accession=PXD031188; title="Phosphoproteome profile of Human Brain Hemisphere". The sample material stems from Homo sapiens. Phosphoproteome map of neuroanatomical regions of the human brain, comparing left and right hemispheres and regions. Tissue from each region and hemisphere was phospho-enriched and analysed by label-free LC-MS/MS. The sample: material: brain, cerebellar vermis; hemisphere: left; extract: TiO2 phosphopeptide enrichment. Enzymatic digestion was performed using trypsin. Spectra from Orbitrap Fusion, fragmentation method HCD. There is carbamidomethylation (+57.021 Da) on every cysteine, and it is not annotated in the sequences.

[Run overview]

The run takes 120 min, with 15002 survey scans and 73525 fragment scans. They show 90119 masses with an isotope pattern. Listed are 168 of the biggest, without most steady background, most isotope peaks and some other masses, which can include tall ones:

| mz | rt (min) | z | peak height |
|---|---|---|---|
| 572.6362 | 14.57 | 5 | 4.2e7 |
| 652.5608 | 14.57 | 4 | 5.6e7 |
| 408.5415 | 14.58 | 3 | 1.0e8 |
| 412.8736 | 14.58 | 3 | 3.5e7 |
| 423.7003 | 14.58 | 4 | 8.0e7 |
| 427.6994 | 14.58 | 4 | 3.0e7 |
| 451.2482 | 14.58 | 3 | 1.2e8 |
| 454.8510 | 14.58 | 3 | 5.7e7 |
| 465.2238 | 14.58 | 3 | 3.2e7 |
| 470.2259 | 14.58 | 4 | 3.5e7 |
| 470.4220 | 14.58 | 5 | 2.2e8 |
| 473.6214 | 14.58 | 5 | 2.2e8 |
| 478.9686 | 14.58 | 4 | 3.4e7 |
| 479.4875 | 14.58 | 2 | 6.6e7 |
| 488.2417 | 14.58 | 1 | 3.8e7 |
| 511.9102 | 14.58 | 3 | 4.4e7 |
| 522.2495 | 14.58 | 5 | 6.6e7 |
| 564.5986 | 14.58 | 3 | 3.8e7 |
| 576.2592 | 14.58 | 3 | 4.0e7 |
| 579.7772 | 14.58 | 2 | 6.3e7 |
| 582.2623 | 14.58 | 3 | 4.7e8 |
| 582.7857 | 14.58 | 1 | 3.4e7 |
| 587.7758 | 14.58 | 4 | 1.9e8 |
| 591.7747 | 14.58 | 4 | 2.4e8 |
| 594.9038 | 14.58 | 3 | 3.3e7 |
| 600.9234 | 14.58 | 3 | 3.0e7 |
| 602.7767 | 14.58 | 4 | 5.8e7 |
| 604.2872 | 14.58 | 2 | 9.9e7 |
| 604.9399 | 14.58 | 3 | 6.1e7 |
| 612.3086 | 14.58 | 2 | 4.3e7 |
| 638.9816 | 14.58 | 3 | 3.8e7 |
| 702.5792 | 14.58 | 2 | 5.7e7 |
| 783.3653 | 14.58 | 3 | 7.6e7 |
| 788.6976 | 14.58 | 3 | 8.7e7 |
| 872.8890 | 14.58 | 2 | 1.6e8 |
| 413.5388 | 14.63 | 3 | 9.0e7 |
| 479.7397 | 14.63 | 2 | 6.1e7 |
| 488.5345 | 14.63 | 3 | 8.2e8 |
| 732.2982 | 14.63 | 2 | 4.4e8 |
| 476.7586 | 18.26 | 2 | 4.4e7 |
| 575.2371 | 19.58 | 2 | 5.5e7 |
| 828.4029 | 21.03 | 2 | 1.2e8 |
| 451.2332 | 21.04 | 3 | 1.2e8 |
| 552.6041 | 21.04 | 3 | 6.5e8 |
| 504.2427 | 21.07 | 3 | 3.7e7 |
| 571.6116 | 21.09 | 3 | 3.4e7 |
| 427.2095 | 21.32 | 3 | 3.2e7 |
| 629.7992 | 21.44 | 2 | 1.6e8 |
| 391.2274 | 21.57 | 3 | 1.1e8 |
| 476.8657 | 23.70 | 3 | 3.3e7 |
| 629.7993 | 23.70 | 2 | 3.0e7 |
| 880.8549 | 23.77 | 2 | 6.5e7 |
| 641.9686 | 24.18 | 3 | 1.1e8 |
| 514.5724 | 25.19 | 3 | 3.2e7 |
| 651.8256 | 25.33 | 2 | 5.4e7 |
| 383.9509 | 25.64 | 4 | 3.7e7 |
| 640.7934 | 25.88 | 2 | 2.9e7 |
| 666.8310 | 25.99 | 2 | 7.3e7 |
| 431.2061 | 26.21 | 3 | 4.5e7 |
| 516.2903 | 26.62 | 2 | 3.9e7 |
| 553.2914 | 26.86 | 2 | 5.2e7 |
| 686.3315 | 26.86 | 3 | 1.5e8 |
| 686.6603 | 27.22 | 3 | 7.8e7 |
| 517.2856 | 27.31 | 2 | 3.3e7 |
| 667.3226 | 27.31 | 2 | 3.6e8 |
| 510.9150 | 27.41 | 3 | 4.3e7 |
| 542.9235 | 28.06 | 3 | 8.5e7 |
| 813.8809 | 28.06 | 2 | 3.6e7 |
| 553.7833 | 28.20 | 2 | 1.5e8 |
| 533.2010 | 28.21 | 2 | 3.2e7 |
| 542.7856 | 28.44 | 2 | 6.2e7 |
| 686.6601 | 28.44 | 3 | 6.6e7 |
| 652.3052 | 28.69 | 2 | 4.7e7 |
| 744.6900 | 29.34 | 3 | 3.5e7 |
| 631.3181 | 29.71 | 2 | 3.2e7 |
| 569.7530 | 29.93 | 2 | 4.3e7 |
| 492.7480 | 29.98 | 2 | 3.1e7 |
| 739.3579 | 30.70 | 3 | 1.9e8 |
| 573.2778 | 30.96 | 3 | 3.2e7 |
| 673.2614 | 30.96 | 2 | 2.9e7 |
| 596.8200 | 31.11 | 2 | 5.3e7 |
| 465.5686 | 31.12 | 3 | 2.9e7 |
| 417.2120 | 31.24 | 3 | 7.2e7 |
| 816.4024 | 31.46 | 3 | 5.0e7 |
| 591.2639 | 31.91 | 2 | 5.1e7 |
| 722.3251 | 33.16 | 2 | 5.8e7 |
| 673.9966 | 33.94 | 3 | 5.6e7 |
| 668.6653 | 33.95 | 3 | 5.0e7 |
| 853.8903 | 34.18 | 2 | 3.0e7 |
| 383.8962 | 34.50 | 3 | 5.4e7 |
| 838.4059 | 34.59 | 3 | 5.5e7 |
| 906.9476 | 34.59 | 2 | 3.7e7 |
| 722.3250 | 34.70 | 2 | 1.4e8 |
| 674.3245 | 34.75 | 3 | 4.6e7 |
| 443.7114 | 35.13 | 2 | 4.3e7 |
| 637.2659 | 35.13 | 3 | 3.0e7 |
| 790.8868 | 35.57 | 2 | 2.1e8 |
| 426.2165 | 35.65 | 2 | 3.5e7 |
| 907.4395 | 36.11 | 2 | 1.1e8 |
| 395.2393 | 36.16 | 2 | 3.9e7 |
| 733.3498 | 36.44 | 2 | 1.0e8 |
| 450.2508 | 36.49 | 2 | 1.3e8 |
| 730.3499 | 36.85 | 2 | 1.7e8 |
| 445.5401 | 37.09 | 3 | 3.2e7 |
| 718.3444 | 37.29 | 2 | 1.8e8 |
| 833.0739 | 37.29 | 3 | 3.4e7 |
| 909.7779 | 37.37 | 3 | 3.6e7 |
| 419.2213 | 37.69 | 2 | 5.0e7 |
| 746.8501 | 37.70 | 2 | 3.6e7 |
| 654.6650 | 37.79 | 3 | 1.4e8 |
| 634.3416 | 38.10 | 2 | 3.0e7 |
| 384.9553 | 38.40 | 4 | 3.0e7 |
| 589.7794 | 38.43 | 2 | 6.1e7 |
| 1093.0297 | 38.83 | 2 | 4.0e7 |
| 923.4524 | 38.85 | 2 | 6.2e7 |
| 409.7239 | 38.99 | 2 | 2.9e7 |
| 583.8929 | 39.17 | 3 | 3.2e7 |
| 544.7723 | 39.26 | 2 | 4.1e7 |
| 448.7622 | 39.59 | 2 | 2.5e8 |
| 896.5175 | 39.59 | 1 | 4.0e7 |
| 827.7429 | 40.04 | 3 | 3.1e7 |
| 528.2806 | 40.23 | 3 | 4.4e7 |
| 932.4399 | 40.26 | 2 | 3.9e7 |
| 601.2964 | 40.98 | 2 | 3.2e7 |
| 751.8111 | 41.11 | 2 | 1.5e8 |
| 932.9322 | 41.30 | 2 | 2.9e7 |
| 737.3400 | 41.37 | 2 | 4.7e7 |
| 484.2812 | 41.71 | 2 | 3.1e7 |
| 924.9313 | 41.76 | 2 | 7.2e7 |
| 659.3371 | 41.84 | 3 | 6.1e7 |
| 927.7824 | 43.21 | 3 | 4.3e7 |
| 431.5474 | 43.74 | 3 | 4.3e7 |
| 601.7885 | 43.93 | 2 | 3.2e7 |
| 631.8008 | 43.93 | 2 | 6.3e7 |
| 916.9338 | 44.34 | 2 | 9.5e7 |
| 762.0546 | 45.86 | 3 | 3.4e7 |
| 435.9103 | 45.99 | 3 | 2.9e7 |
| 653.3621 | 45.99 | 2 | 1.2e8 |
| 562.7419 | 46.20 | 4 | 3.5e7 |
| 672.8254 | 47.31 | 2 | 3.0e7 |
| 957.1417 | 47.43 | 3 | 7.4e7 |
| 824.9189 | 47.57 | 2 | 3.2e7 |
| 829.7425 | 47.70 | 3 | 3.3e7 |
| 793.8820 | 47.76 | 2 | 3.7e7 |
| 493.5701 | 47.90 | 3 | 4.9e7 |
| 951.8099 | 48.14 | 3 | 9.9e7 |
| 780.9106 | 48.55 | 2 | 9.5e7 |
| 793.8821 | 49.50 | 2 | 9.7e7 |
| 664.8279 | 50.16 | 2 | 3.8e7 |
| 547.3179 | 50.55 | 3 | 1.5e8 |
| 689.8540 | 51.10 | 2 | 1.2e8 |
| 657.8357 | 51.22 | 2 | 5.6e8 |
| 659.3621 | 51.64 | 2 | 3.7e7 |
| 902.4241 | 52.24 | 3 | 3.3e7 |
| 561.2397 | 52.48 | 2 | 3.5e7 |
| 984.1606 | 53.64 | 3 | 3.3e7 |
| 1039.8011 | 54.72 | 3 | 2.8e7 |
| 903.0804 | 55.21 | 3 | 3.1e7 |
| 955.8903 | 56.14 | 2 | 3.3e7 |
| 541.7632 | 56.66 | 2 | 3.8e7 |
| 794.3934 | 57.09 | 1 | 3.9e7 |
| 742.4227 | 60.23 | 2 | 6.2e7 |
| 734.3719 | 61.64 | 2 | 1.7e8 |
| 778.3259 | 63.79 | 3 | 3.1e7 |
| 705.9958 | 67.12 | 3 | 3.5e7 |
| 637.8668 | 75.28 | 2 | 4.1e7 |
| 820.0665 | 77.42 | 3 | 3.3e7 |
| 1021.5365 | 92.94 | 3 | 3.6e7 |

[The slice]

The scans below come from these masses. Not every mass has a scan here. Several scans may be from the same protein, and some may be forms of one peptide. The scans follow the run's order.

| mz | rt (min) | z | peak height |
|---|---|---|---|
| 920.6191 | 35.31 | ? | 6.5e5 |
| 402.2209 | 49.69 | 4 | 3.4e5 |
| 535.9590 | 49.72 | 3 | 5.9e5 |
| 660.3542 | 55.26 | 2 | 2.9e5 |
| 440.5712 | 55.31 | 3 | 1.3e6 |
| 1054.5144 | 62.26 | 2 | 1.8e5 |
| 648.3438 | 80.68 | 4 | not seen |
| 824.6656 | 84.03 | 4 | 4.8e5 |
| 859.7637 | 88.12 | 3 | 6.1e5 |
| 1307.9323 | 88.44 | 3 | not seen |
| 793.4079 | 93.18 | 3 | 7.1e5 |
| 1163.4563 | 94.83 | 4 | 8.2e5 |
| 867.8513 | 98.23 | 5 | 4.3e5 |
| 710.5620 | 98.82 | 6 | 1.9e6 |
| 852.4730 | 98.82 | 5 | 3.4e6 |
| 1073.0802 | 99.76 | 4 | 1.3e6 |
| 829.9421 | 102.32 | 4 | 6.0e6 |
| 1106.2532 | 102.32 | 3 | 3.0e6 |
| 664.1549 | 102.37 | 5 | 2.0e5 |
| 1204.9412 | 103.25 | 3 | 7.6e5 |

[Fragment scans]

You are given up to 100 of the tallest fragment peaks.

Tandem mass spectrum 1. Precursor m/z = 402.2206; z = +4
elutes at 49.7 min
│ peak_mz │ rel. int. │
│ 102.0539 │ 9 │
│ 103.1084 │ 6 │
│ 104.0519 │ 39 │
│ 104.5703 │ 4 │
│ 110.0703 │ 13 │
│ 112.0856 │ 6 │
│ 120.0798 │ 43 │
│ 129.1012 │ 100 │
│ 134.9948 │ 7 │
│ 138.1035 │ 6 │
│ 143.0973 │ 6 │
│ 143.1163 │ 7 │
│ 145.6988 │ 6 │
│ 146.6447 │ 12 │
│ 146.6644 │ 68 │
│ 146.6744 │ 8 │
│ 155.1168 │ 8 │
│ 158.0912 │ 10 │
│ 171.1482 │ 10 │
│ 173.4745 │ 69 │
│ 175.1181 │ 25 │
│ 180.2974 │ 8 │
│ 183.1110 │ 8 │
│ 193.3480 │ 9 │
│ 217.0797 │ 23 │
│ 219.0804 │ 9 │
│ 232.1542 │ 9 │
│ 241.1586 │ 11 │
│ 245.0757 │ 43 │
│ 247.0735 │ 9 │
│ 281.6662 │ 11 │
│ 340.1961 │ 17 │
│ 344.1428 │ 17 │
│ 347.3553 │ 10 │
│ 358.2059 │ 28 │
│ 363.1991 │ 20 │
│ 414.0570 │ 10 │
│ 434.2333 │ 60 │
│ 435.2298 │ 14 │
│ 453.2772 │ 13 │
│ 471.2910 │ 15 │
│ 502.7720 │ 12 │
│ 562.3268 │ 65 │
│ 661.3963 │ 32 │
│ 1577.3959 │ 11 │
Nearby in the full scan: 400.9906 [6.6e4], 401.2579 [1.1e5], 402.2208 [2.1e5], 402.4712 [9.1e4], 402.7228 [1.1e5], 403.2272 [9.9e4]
Peptide: GTKALMDEVVKATSR 0.99
From: Phosphoglycerate kinase 1 (PGK1, P00558)
Assignments: [(102.0539, "imm. E"), (104.0519, "imm. M"), (112.0856, "imm. R-NH3"), (158.0912, "y1-NH3"), (175.1181, "y1"), (281.6662, "y5 2+"), (340.1961, "b4-H2O"), (344.1428, "int(DEV)"), (358.2059, "b4"), (363.1991, "y3"), (434.2333, "y4"), (453.2772, "b5-H2O"), (471.2910, "b5"), (502.7720, "y9 2+"), (562.3268, "y5"), (661.3963, "y6")]

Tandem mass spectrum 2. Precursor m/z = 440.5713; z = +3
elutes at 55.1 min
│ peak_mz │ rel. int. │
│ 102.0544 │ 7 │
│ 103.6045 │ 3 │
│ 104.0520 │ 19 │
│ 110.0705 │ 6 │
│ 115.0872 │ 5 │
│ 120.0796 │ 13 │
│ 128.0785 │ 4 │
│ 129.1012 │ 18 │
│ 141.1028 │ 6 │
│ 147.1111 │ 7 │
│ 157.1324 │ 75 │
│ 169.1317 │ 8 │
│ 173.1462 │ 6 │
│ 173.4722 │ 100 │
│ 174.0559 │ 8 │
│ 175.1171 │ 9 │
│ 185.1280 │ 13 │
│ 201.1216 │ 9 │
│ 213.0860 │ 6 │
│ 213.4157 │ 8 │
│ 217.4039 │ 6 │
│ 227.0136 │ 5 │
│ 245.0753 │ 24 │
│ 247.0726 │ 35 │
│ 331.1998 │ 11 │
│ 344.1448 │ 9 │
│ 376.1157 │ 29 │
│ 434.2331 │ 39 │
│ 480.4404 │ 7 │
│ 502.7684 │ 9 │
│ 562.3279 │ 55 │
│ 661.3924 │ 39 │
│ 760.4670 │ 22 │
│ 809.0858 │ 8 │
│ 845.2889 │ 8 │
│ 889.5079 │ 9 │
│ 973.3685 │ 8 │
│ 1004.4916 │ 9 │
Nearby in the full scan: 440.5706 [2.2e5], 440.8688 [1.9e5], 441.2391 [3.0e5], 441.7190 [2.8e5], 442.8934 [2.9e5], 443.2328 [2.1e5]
Relative to scan 1, this peptide measures about 286.16 Da lighter. Shared peaks include scan 1's y1, y4, y5, y6 and y9 2+. Shifted by that mass: that scan's b5 to 185.1280 (b2 here).
Peptide: ALMDEVVKATSR 0.99
From: Phosphoglycerate kinase 1 (PGK1, P00558)
Assignments: [(102.0544, "imm. E"), (104.0520, "imm. M"), (157.1324, "a2"), (175.1171, "y1"), (185.1280, "b2"), (245.0753, "int(DE)"), (247.0726, "int(MD)"), (331.1998, "y6 2+"), (344.1448, "int(DEV)"), (376.1157, "int(MDE)"), (434.2331, "y4"), (502.7684, "y9 2+"), (562.3279, "y5"), (661.3924, "y6"), (760.4670, "y7"), (889.5079, "y8")]

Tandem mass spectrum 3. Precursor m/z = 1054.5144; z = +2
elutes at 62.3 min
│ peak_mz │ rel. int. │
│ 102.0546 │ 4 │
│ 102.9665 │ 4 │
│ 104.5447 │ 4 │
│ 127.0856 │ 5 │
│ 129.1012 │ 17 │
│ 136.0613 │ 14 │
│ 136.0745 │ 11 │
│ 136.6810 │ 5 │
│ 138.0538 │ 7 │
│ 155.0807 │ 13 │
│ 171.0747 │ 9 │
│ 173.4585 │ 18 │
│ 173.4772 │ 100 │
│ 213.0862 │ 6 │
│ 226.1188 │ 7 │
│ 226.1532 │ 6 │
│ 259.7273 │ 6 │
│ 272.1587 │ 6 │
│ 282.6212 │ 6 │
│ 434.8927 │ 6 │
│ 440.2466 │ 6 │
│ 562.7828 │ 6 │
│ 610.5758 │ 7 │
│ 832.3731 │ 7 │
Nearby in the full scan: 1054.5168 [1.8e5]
Peptide: unassigned

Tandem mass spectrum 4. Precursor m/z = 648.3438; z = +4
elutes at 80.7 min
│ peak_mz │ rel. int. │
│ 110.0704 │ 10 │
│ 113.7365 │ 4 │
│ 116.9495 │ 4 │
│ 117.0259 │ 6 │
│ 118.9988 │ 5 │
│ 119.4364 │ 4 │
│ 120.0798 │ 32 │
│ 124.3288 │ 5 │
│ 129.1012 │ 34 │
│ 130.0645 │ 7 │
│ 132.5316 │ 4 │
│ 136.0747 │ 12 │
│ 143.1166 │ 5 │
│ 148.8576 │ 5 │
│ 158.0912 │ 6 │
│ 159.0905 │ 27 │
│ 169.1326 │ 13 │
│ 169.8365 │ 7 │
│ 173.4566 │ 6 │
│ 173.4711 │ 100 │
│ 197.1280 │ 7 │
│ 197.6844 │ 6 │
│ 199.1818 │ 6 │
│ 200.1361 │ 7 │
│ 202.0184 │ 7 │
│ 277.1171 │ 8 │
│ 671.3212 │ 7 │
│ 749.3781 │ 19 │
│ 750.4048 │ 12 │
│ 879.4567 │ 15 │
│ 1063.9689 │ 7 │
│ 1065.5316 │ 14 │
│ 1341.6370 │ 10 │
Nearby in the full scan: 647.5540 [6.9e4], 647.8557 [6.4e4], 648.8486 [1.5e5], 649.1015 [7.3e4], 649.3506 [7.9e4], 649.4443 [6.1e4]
Peptide: AKQIVWNGPVGVFEWEAFARGTK 0.60
From: Phosphoglycerate kinase 1 (PGK1, P00558), if the peptide is right
Assignments: [(120.0798, "imm. F"), (129.1012, "y1-H2O"), (159.0905, "imm. W"), (200.1361, "b2"), (671.3212, "y11 2+"), (879.4567, "y8"), (1065.5316, "y9"), (1341.6370, "y11")]

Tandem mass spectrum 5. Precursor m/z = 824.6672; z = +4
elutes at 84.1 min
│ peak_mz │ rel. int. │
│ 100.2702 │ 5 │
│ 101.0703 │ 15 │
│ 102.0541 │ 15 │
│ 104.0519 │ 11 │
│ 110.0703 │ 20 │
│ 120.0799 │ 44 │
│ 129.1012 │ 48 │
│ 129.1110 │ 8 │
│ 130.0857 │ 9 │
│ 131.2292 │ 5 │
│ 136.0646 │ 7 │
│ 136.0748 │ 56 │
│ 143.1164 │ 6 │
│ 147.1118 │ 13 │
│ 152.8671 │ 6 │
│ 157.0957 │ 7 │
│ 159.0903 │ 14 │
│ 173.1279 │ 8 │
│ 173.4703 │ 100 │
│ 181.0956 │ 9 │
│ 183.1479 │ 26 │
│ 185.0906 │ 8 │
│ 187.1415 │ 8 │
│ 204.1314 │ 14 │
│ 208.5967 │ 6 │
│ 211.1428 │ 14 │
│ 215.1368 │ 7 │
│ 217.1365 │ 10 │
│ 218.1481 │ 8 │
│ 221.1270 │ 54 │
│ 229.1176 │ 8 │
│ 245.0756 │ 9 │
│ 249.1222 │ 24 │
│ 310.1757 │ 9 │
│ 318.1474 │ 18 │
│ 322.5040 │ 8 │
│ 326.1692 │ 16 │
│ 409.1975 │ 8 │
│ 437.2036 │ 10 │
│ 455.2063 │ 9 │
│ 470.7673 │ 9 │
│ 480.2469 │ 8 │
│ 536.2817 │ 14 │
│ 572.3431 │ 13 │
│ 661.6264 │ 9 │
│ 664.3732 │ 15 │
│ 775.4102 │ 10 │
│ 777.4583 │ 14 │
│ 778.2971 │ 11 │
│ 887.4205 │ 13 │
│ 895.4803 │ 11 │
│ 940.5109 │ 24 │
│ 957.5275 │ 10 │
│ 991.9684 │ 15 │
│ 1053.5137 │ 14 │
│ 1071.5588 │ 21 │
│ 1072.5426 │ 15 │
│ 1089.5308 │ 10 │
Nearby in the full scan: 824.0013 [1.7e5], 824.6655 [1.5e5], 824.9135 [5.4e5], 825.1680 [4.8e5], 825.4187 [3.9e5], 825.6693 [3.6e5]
Peptide: KHGLEVIYMIEPIDEYCVQQLKEFEGK 0.90
From: Heat shock protein HSP 90-alpha (HSP90AA1, P07900)
Assignments: [(101.0703, "imm. Q"), (102.0541, "imm. E"), (104.0519, "imm. M"), (110.0703, "imm. H"), (120.0799, "imm. F"), (129.1012, "y1-H2O"), (130.0857, "y1-NH3"), (136.0748, "imm. Y"), (147.1118, "y1"), (204.1314, "y2"), (326.1692, "int(PID)"), (470.7673, "b8 2+"), (480.2469, "y4"), (536.2817, "b9 2+"), (664.3732, "b6"), (777.4583, "b7"), (778.2971, "int(PIDEYC)"), (940.5109, "b8"), (991.9684, "y16 2+"), (1071.5588, "b9"), (1089.5308, "y9-NH3")]

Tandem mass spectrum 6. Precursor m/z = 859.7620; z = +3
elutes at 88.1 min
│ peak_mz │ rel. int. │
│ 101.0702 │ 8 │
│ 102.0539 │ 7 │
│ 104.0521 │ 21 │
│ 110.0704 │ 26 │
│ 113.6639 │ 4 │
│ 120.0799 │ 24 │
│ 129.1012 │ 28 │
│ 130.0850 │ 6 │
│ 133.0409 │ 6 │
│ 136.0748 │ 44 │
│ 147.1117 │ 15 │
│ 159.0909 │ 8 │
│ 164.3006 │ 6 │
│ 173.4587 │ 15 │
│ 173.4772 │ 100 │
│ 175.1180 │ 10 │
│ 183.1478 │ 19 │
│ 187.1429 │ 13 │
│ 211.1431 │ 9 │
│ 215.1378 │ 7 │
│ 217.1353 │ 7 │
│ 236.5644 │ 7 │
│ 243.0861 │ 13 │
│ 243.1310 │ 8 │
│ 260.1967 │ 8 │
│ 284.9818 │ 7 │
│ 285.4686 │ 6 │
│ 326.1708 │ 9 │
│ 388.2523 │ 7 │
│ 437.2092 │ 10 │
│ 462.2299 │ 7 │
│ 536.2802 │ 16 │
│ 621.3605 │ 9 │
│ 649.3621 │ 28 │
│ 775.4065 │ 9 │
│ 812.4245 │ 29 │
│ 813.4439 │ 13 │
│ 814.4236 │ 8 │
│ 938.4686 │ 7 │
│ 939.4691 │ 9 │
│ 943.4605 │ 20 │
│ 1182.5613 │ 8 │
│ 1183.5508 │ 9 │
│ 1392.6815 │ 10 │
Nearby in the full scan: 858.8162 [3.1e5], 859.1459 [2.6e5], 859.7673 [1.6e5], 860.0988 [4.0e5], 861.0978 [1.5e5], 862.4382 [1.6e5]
Peptide: HGLEVIYMIEPIDEYCVQQLK 0.99
From: Heat shock protein HSP 90-alpha (HSP90AA1, P07900)
Assignments: [(101.0702, "imm. Q"), (102.0539, "imm. E"), (104.0521, "imm. M"), (110.0704, "imm. H"), (129.1012, "y1-H2O"), (130.0850, "y1-NH3"), (133.0409, "imm. C(cam)"), (136.0748, "imm. Y"), (147.1117, "y1"), (183.1478, "int(PI-CO)"), (211.1431, "int(PI)"), (215.1378, "int(LE-CO)"), (243.1310, "int(LE)"), (260.1967, "y2"), (326.1708, "int(PID)"), (388.2523, "y3"), (437.2092, "b4"), (536.2802, "b5"), (649.3621, "b6"), (775.4065, "y6"), (812.4245, "b7"), (938.4686, "y7"), (939.4691, "y7 isotope"), (943.4605, "b8"), (1392.6815, "y11")]

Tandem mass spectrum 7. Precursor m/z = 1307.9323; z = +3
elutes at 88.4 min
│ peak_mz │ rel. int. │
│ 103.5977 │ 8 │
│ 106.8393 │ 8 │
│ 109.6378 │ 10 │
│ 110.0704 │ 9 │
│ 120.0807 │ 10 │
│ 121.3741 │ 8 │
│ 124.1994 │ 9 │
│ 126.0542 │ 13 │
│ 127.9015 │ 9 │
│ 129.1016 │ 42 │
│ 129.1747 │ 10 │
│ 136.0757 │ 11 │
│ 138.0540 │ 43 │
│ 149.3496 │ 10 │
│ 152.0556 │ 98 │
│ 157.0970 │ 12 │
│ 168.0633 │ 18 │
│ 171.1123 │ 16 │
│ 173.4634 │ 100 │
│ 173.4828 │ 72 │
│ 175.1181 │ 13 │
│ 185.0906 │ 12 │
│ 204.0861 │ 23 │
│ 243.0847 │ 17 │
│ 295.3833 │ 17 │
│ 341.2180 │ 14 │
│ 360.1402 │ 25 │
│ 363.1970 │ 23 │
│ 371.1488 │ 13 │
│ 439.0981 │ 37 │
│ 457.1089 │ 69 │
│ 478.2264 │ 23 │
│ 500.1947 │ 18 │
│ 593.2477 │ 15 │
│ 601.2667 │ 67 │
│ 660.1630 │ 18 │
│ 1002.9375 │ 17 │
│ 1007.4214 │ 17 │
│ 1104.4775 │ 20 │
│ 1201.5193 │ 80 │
Peptide: MIKLGLGIDEDDPTADDTSAAVTEEMPPLEGDDDTSR selected as M+2 0.60
From: Heat shock protein HSP 90-alpha (HSP90AA1, P07900), if the peptide is right
Assignments: [(175.1181, "y1"), (341.2180, "int(LGLG)"), (360.1402, "int(TEE)"), (363.1970, "y3"), (478.2264, "y4"), (500.1947, "int(PTADD)"), (593.2477, "y5"), (601.2667, "y11 2+"), (1007.4214, "y9"), (1104.4775, "y10"), (1201.5193, "y11")]

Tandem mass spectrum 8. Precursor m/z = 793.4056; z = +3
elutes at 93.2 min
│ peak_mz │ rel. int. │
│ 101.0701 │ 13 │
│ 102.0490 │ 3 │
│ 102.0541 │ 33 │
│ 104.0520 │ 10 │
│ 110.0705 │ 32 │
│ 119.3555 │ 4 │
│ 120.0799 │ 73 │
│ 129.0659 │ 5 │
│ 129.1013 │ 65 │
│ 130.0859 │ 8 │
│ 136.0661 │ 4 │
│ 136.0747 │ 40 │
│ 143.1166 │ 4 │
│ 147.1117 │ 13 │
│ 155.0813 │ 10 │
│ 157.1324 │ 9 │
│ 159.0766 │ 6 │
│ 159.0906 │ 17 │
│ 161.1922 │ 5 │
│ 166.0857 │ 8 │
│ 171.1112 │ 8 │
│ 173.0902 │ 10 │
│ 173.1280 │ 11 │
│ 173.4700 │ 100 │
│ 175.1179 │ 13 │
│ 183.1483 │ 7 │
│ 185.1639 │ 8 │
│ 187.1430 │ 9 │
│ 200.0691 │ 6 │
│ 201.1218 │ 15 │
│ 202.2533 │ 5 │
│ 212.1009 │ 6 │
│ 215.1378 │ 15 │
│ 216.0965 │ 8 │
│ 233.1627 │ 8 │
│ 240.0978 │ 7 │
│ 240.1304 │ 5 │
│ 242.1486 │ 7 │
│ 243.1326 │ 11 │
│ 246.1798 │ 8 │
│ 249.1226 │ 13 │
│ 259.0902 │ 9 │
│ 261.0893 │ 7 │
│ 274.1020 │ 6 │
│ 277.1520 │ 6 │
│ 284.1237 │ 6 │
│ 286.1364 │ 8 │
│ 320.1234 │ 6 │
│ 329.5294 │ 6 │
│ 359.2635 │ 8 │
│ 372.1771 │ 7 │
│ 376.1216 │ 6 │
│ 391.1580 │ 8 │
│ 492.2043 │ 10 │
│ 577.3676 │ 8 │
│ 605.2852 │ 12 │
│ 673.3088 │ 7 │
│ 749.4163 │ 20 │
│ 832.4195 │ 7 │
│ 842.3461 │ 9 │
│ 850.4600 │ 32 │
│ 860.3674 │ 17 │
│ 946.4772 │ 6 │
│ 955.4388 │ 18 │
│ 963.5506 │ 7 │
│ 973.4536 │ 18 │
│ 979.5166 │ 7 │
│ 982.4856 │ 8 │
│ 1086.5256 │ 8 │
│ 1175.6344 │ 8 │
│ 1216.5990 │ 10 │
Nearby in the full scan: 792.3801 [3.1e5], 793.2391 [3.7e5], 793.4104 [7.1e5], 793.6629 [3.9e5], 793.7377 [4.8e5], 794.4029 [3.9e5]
Peptide: EFNGQHFILEEAITGDFALVK 0.99
From: Succinyl-CoA:3-ketoacid coenzyme A transferase 1, mitochondrial (OXCT1, P55809)
Assignments: [(101.0701, "imm. Q"), (102.0541, "a1"), (110.0705, "imm. H"), (120.0799, "imm. F"), (129.1013, "y1-H2O"), (130.0859, "y1-NH3"), (147.1117, "y1"), (246.1798, "y2"), (249.1226, "a2"), (274.1020, "int(TGD)"), (320.1234, "int(GDF)"), (359.2635, "y3"), (372.1771, "int(LEE)"), (391.1580, "b3"), (577.3676, "y5"), (749.4163, "y7"), (842.3461, "b7-H2O"), (850.4600, "y8"), (860.3674, "b7"), (955.4388, "b8-H2O"), (963.5506, "y9"), (973.4536, "b8"), (1086.5256, "b9")]

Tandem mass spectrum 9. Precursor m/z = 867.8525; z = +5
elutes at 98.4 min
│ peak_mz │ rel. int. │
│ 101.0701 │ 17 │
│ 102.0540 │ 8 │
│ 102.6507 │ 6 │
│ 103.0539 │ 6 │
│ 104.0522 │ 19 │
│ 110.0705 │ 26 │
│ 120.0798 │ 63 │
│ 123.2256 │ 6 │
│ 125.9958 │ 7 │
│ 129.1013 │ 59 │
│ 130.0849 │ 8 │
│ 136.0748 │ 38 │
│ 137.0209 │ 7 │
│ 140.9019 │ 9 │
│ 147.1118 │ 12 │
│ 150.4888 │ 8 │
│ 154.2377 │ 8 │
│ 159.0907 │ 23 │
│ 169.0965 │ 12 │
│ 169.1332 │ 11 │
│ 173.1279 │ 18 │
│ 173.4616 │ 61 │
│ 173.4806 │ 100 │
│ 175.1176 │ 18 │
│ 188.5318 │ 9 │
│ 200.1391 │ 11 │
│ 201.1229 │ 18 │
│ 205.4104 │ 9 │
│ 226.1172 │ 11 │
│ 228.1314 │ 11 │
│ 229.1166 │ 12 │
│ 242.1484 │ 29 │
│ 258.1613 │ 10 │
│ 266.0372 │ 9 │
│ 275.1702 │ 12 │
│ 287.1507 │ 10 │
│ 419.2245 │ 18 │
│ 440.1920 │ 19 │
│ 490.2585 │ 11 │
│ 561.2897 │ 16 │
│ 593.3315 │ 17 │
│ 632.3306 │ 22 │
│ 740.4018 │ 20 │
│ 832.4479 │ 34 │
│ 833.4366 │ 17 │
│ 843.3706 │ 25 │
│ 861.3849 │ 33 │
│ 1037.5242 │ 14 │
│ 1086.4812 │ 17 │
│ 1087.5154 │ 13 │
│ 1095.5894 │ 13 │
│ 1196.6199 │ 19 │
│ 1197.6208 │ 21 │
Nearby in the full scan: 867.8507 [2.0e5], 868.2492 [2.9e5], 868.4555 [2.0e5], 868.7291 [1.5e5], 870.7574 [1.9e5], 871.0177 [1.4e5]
Peptide: SWSHYTVPAGMTVIQWVSDFSERIKQLQN[+0.9840]ISLAAASGGAK 0.50; else SWSHYTVPAGMTVIQWVSDFSERIKQLQ[+0.9840]NISLAAASGGAK 0.15; else SWSHYTVPAGMTVIQWVSDFSERIKQ[+0.9840]LQNISLAAASGGAK 0.15; else SWSHYTVPAGMTVIQWVSDFSERIKQLQNISLAAASGGAK selected as M+1 0.05
From: Cytoplasmic dynein 1 heavy chain 1 (DYNC1H1, Q14204)
Assignments for the leading candidate: [(101.0701, "imm. Q"), (102.0540, "imm. E"), (104.0522, "imm. M"), (110.0705, "imm. H"), (120.0798, "imm. F"), (129.1013, "y1-H2O"), (130.0849, "y1-NH3"), (136.0748, "imm. Y"), (147.1118, "y1"), (159.0907, "imm. W"), (169.0965, "int(PA)"), (200.1391, "y2-H2O"), (201.1229, "y2-NH3"), (226.1172, "int(PAG)"), (229.1166, "int(N[+0.9840]I)"), (242.1484, "int(IQ)"), (275.1702, "y3"), (419.2245, "y5"), (490.2585, "y6"), (561.2897, "y7"), (632.3306, "y8"), (832.4479, "y10"), (843.3706, "b7-H2O"), (861.3849, "b7"), (1086.4812, "b10"), (1095.5894, "y21 2+"), (1196.6199, "y23 2+")]

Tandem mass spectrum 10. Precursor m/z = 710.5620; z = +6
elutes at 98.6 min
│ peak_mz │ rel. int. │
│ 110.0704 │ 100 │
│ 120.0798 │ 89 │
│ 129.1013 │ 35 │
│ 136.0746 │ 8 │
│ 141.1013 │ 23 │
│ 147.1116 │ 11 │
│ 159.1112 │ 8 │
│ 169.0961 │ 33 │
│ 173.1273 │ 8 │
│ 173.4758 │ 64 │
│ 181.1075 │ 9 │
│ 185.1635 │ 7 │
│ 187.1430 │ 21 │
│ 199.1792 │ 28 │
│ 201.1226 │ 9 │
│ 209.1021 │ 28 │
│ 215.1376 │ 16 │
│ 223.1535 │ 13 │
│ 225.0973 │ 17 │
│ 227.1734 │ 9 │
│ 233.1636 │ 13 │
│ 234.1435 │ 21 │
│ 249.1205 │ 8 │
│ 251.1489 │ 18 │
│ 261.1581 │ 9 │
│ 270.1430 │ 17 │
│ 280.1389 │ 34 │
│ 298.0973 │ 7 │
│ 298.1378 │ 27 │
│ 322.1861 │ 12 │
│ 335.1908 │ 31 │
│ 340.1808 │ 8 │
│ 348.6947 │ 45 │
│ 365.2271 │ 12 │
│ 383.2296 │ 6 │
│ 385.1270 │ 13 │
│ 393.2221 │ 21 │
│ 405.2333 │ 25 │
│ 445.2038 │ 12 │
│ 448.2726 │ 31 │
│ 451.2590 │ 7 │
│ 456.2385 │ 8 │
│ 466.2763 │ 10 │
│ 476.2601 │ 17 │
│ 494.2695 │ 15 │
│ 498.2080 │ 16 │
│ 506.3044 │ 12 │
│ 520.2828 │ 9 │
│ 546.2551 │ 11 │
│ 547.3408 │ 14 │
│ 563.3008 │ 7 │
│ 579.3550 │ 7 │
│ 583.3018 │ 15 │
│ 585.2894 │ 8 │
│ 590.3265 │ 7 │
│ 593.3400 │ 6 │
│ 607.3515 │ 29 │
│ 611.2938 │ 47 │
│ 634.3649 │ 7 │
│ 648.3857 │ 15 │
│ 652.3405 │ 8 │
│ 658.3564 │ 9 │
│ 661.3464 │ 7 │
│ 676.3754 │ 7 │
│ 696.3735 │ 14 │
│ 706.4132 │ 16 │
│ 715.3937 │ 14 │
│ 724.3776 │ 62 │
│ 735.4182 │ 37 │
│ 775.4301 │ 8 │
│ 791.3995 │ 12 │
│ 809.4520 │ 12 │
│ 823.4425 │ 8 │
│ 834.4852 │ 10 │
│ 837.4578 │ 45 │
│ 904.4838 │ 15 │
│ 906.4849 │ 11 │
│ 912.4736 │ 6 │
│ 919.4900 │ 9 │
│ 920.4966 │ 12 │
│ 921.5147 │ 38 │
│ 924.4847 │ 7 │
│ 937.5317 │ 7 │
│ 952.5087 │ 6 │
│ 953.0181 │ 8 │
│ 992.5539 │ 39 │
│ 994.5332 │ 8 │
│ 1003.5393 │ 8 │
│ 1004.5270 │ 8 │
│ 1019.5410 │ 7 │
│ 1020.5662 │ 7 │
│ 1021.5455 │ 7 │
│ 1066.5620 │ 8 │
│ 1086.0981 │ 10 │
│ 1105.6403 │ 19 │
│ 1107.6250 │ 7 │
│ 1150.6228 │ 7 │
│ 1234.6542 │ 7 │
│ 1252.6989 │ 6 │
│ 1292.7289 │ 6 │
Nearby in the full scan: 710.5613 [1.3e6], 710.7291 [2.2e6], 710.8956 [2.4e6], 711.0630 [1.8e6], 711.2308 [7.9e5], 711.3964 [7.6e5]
Peptide: LLSHCLLVTLAAHLPAEFTPAVHASLDKFLASVSTVLTSK 0.99
From: Hemoglobin subunit alpha (HBA1, P69905) (or a close relative)
Assignments: [(110.0704, "imm. H"), (120.0798, "imm. F"), (129.1013, "y1-H2O"), (141.1013, "int(PA-CO)"), (147.1116, "y1"), (169.0961, "int(PA)"), (173.1273, "int(LS-CO)"), (181.1075, "int(AH-CO)"), (187.1430, "int(TL-CO)"), (199.1792, "a2"), (201.1226, "int(LS)"), (209.1021, "int(AH)"), (215.1376, "int(TL)"), (223.1535, "int(HL-CO)"), (225.0973, "int(SH)"), (227.1734, "b2"), (233.1636, "int(FL-CO)"), (234.1435, "y2"), (249.1205, "int(FT)"), (251.1489, "int(HL)"), (261.1581, "int(FL)"), (270.1430, "int(TPA)"), (280.1389, "int(AAH)"), (298.1378, "int(PAE)"), (322.1861, "int(AHL)"), (335.1908, "y3"), (385.1270, "int(SHC)"), (393.2221, "int(LAAH)"), (445.2038, "int(PAEF)"), (448.2726, "y4"), (451.2590, "b4"), (476.2601, "int(PAVHA)"), (498.2080, "int(LSHC)"), (546.2551, "int(PAEFT)"), (547.3408, "y5"), (611.2938, "b5"), (648.3857, "y6"), (658.3564, "y37 6+"), (715.3937, "b13 2+"), (724.3776, "b6"), (735.4182, "y7"), (834.4852, "y8"), (837.4578, "b7"), (904.4838, "y9-NH3"), (920.4966, "b17 2+"), (921.5147, "y9"), (952.5087, "y18 2+"), (953.0181, "y18 2+ isotope"), (992.5539, "y10"), (1086.0981, "y21 2+"), (1105.6403, "y11"), (1252.6989, "y12"), (1292.7289, "b12")]

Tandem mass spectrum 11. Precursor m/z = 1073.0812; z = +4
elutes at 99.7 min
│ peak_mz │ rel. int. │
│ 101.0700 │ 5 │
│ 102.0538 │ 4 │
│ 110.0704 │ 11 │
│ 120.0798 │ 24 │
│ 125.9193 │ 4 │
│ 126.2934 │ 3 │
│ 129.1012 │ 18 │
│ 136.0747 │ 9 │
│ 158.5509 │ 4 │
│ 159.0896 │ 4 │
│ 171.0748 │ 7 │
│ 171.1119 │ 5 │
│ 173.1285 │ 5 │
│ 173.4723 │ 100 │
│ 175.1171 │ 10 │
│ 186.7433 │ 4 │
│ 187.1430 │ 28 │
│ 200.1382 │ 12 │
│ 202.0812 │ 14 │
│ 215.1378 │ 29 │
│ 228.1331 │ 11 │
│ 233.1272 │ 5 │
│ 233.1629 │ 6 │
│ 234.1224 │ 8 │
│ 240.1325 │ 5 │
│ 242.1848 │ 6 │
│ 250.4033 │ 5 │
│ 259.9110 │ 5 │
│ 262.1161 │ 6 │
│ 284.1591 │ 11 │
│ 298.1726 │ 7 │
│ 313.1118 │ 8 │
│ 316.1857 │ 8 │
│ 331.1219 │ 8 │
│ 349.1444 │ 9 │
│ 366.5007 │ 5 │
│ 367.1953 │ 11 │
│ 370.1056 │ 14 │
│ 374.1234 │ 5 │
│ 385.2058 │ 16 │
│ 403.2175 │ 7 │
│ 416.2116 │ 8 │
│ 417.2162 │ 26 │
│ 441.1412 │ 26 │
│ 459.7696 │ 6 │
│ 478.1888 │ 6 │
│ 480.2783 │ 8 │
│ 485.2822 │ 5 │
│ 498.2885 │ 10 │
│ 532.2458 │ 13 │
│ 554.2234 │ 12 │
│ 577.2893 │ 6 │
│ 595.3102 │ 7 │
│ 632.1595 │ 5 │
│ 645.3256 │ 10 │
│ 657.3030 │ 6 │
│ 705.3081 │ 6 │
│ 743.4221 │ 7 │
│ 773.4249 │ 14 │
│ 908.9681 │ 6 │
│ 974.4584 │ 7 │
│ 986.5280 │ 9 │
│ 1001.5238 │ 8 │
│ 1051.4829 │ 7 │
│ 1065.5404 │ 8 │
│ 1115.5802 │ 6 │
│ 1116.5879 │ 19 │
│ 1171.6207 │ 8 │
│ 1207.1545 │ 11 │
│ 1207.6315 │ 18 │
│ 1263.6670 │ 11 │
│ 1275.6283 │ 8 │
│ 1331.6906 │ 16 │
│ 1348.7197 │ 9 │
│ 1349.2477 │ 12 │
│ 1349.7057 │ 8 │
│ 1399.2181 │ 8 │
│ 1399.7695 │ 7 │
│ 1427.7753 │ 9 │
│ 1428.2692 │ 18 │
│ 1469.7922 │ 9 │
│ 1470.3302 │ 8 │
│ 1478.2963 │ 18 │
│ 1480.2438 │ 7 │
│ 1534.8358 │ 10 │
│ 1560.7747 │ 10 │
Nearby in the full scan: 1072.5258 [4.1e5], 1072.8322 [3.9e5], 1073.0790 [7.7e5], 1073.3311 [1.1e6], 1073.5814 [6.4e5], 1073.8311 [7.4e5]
Peptide: TLTSLNIESNFITGTGILALVEALKENDTLTEIKIDNQR selected as M+1 0.90
From: Tropomodulin-2 (TMOD2, Q9NZR1)
Assignments: [(101.0700, "imm. Q"), (102.0538, "imm. E"), (120.0798, "imm. F"), (175.1171, "y1"), (187.1430, "a2"), (215.1378, "b2"), (298.1726, "b3-H2O"), (313.1118, "int(ESN-H2O)"), (316.1857, "b3"), (331.1219, "int(ESN)"), (385.2058, "b4-H2O"), (403.2175, "b4"), (416.2116, "int(TSLN)"), (417.2162, "y3"), (478.1888, "int(ESNF)"), (498.2885, "b5-H2O"), (532.2458, "y4"), (645.3256, "y5"), (743.4221, "b7"), (773.4249, "y6"), (908.9681, "y15 2+"), (1065.5404, "y18 2+"), (1116.5879, "y9"), (1171.6207, "y20 2+"), (1207.1545, "y21 2+"), (1263.6670, "y22 2+"), (1348.7197, "y24 2+"), (1427.7753, "y26 2+"), (1428.2692, "y26 2+ isotope"), (1469.7922, "y27-NH3 2+"), (1478.2963, "y27 2+"), (1534.8358, "y28 2+")]

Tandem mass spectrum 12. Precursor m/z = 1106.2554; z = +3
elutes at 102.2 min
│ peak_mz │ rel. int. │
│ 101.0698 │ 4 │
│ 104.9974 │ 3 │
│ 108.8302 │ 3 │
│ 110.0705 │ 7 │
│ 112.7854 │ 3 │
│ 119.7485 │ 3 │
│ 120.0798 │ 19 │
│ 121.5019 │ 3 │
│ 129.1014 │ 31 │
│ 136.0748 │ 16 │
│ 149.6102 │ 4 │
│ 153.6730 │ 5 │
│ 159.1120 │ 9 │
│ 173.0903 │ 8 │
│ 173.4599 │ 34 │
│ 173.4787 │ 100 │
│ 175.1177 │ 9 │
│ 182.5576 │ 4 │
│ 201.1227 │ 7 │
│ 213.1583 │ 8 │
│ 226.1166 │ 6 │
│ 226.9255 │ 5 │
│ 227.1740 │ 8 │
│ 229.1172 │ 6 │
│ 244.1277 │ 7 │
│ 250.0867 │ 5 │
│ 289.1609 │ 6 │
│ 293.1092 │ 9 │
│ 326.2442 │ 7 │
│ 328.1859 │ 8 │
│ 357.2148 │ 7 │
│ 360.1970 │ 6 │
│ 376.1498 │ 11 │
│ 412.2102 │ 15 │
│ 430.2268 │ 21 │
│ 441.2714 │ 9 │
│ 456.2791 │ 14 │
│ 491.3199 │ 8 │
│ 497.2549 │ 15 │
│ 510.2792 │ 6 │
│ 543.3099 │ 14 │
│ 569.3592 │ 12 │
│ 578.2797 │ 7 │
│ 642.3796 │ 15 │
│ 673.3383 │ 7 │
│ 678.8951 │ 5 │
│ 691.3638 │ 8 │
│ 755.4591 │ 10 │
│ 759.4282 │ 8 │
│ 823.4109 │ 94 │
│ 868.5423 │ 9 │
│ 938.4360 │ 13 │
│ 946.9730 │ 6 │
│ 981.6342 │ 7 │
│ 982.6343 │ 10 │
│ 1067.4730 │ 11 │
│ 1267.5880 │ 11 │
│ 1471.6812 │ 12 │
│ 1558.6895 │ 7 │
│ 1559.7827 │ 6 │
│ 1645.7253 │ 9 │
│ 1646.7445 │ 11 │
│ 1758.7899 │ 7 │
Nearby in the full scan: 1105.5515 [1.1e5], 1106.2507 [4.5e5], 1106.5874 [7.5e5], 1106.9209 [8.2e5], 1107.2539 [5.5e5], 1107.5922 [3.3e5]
Peptide: SVKDLVILLYETALLSSGFSLEDPQTHANR 0.99
From: Heat shock protein HSP 90-alpha (HSP90AA1, P07900)
Assignments: [(101.0698, "imm. Q"), (110.0705, "imm. H"), (120.0798, "imm. F"), (136.0748, "imm. Y"), (159.1120, "a2"), (173.0903, "int(TA)"), (175.1177, "y1"), (201.1227, "int(LS)"), (213.1583, "int(LV)"), (226.1166, "int(PQ)"), (227.1740, "int(IL)"), (229.1172, "int(DL)"), (244.1277, "int(KD)"), (289.1609, "y2"), (293.1092, "int(YE)"), (326.2442, "int(LVI)"), (328.1859, "int(DLV)"), (360.1970, "y3"), (412.2102, "y7 2+"), (430.2268, "b4"), (456.2791, "int(VKDL)"), (491.3199, "b9 2+"), (497.2549, "y4"), (543.3099, "b5"), (642.3796, "b6"), (678.8951, "b12-H2O 2+"), (755.4591, "b7"), (823.4109, "y7"), (868.5423, "b8"), (938.4360, "y8"), (981.6342, "b9"), (1067.4730, "y9"), (1267.5880, "y11"), (1471.6812, "y13"), (1645.7253, "y15")]

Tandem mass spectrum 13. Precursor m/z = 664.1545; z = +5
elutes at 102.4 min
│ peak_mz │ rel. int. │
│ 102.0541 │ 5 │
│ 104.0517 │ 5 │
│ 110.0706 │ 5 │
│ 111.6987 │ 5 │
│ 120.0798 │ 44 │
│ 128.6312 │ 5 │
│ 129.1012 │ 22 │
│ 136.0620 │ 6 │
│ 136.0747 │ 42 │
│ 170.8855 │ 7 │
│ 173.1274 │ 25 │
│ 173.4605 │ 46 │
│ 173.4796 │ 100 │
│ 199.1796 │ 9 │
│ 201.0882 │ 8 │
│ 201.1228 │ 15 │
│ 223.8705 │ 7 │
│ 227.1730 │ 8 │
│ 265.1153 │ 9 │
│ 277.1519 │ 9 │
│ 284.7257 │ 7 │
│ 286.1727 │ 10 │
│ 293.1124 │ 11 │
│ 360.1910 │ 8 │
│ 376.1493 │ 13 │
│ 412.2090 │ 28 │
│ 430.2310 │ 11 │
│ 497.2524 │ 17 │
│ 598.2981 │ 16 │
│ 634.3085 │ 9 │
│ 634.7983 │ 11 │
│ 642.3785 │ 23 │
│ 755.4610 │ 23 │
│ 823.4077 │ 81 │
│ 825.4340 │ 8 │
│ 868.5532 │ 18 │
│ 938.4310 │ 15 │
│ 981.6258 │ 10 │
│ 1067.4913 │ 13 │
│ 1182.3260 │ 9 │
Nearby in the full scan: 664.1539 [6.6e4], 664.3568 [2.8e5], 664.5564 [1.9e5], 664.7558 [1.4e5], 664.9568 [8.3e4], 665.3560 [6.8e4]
Same neutral mass as scan 12, at another charge and at about the same time. Recurring here: scan 12's b8, b9, y3, y4, y7, y7 2+, y8 and y9.
Peptide: SVKDLVILLYETALLSSGFSLEDPQTHANR 0.90
From: Heat shock protein HSP 90-alpha (HSP90AA1, P07900)
Assignments: [(102.0541, "imm. E"), (110.0706, "imm. H"), (120.0798, "imm. F"), (136.0747, "imm. Y"), (173.1274, "int(LS-CO)"), (199.1796, "int(IL-CO)"), (201.1228, "int(LS)"), (227.1730, "int(IL)"), (265.1153, "int(YE-CO)"), (277.1519, "int(LY)"), (286.1727, "int(TAL)"), (293.1124, "int(YE)"), (360.1910, "y3"), (412.2090, "y7 2+"), (430.2310, "b4"), (497.2524, "y4"), (598.2981, "y5"), (634.3085, "y11 2+"), (642.3785, "b6"), (755.4610, "b7"), (823.4077, "y7"), (868.5532, "b8"), (938.4310, "y8"), (981.6258, "b9"), (1067.4913, "y9")]

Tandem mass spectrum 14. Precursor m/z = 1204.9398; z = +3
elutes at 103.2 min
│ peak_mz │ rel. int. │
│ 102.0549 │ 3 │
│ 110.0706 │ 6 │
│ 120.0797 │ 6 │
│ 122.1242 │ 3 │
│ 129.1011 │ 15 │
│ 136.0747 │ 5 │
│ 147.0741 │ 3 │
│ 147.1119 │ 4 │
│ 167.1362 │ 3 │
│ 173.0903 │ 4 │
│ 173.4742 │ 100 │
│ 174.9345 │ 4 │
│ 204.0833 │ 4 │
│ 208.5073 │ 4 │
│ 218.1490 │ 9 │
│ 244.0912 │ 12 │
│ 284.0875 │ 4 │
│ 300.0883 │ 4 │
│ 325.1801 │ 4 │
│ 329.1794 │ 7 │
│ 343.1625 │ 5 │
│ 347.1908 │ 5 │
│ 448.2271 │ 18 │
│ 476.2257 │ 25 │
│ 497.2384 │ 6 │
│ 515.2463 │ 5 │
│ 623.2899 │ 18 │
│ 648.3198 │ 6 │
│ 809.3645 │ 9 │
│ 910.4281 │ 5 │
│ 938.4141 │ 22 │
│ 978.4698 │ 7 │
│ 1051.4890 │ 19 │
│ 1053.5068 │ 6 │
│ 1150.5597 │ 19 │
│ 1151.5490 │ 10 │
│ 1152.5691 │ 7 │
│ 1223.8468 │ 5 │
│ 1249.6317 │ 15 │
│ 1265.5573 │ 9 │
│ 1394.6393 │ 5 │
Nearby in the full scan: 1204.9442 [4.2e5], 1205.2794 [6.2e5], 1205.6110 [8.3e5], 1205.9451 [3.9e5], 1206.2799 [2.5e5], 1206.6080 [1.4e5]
Peptide: [-17.0265]-QLNHFWEIVVQDGITLITKEEASGSSVTAEEAK 0.90
From: X-ray repair cross-complementing protein 5 (XRCC5, P13010)
Assignments: [(102.0549, "imm. E"), (110.0706, "imm. H"), (120.0797, "imm. F"), (129.1011, "y1-H2O"), (147.1119, "y1"), (173.0903, "int(TA)"), (218.1490, "y2"), (244.0912, "int(QD)"), (329.1794, "y3-H2O"), (343.1625, "int(VQD)"), (347.1908, "y3"), (448.2271, "a4"), (476.2257, "b4"), (623.2899, "b5"), (648.3198, "y6"), (809.3645, "b6"), (938.4141, "b7"), (978.4698, "y10"), (1051.4890, "b8"), (1150.5597, "b9"), (1249.6317, "b10"), (1394.6393, "y14")]

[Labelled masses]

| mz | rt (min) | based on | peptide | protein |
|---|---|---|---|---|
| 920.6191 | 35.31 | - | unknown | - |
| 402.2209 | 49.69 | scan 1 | GTKALMDEVVKATSR | PGK1 |
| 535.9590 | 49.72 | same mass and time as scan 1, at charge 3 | GTKALMDEVVKATSR | PGK1 |
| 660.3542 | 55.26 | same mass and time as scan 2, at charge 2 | ALMDEVVKATSR | PGK1 |
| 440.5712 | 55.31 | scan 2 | ALMDEVVKATSR | PGK1 |
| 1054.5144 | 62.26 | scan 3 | unknown | - |
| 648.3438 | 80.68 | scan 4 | AKQIVWNGPVGVFEWEAFARGTK (uncertain) | PGK1, if the peptide is right |
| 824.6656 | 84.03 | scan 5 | KHGLEVIYMIEPIDEYCVQQLKEFEGK | HSP90AA1 |
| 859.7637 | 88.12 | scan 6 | HGLEVIYMIEPIDEYCVQQLK | HSP90AA1 |
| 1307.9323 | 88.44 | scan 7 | MIKLGLGIDEDDPTADDTSAAVTEEMPPLEGDDDTSR selected as M+2 (uncertain) | HSP90AA1, if the peptide is right |
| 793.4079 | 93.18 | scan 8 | EFNGQHFILEEAITGDFALVK | OXCT1 |
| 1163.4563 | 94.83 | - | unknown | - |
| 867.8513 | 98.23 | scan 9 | SWSHYTVPAGMTVIQWVSDFSERIKQLQN[+0.9840]ISLAAASGGAK (uncertain) | DYNC1H1 |
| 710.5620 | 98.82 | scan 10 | LLSHCLLVTLAAHLPAEFTPAVHASLDKFLASVSTVLTSK | HBA1 (or a close relative) |
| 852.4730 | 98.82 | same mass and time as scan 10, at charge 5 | LLSHCLLVTLAAHLPAEFTPAVHASLDKFLASVSTVLTSK | HBA1 (or a close relative) |
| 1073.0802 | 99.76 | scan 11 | TLTSLNIESNFITGTGILALVEALKENDTLTEIKIDNQR selected as M+1 | TMOD2 |
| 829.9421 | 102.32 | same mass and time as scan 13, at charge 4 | SVKDLVILLYETALLSSGFSLEDPQTHANR | HSP90AA1 |
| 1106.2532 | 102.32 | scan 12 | SVKDLVILLYETALLSSGFSLEDPQTHANR | HSP90AA1 |
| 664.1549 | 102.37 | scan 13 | SVKDLVILLYETALLSSGFSLEDPQTHANR | HSP90AA1 |
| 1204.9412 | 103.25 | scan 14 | [-17.0265]-QLNHFWEIVVQDGITLITKEEASGSSVTAEEAK | XRCC5 |

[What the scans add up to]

- Scans 1 and 2: 2 peptides of Phosphoglycerate kinase 1 (PGK1, P00558). These scans cover residues 351-365 of its 417 residues. Scan 4 may belong here too.
- Scans 5, 6, 12 and 13: 3 peptides of Heat shock protein HSP 90-alpha (HSP90AA1, P07900). These scans cover residues 513-539 and 658-687 of its 732 residues. Scan 7 may belong here too.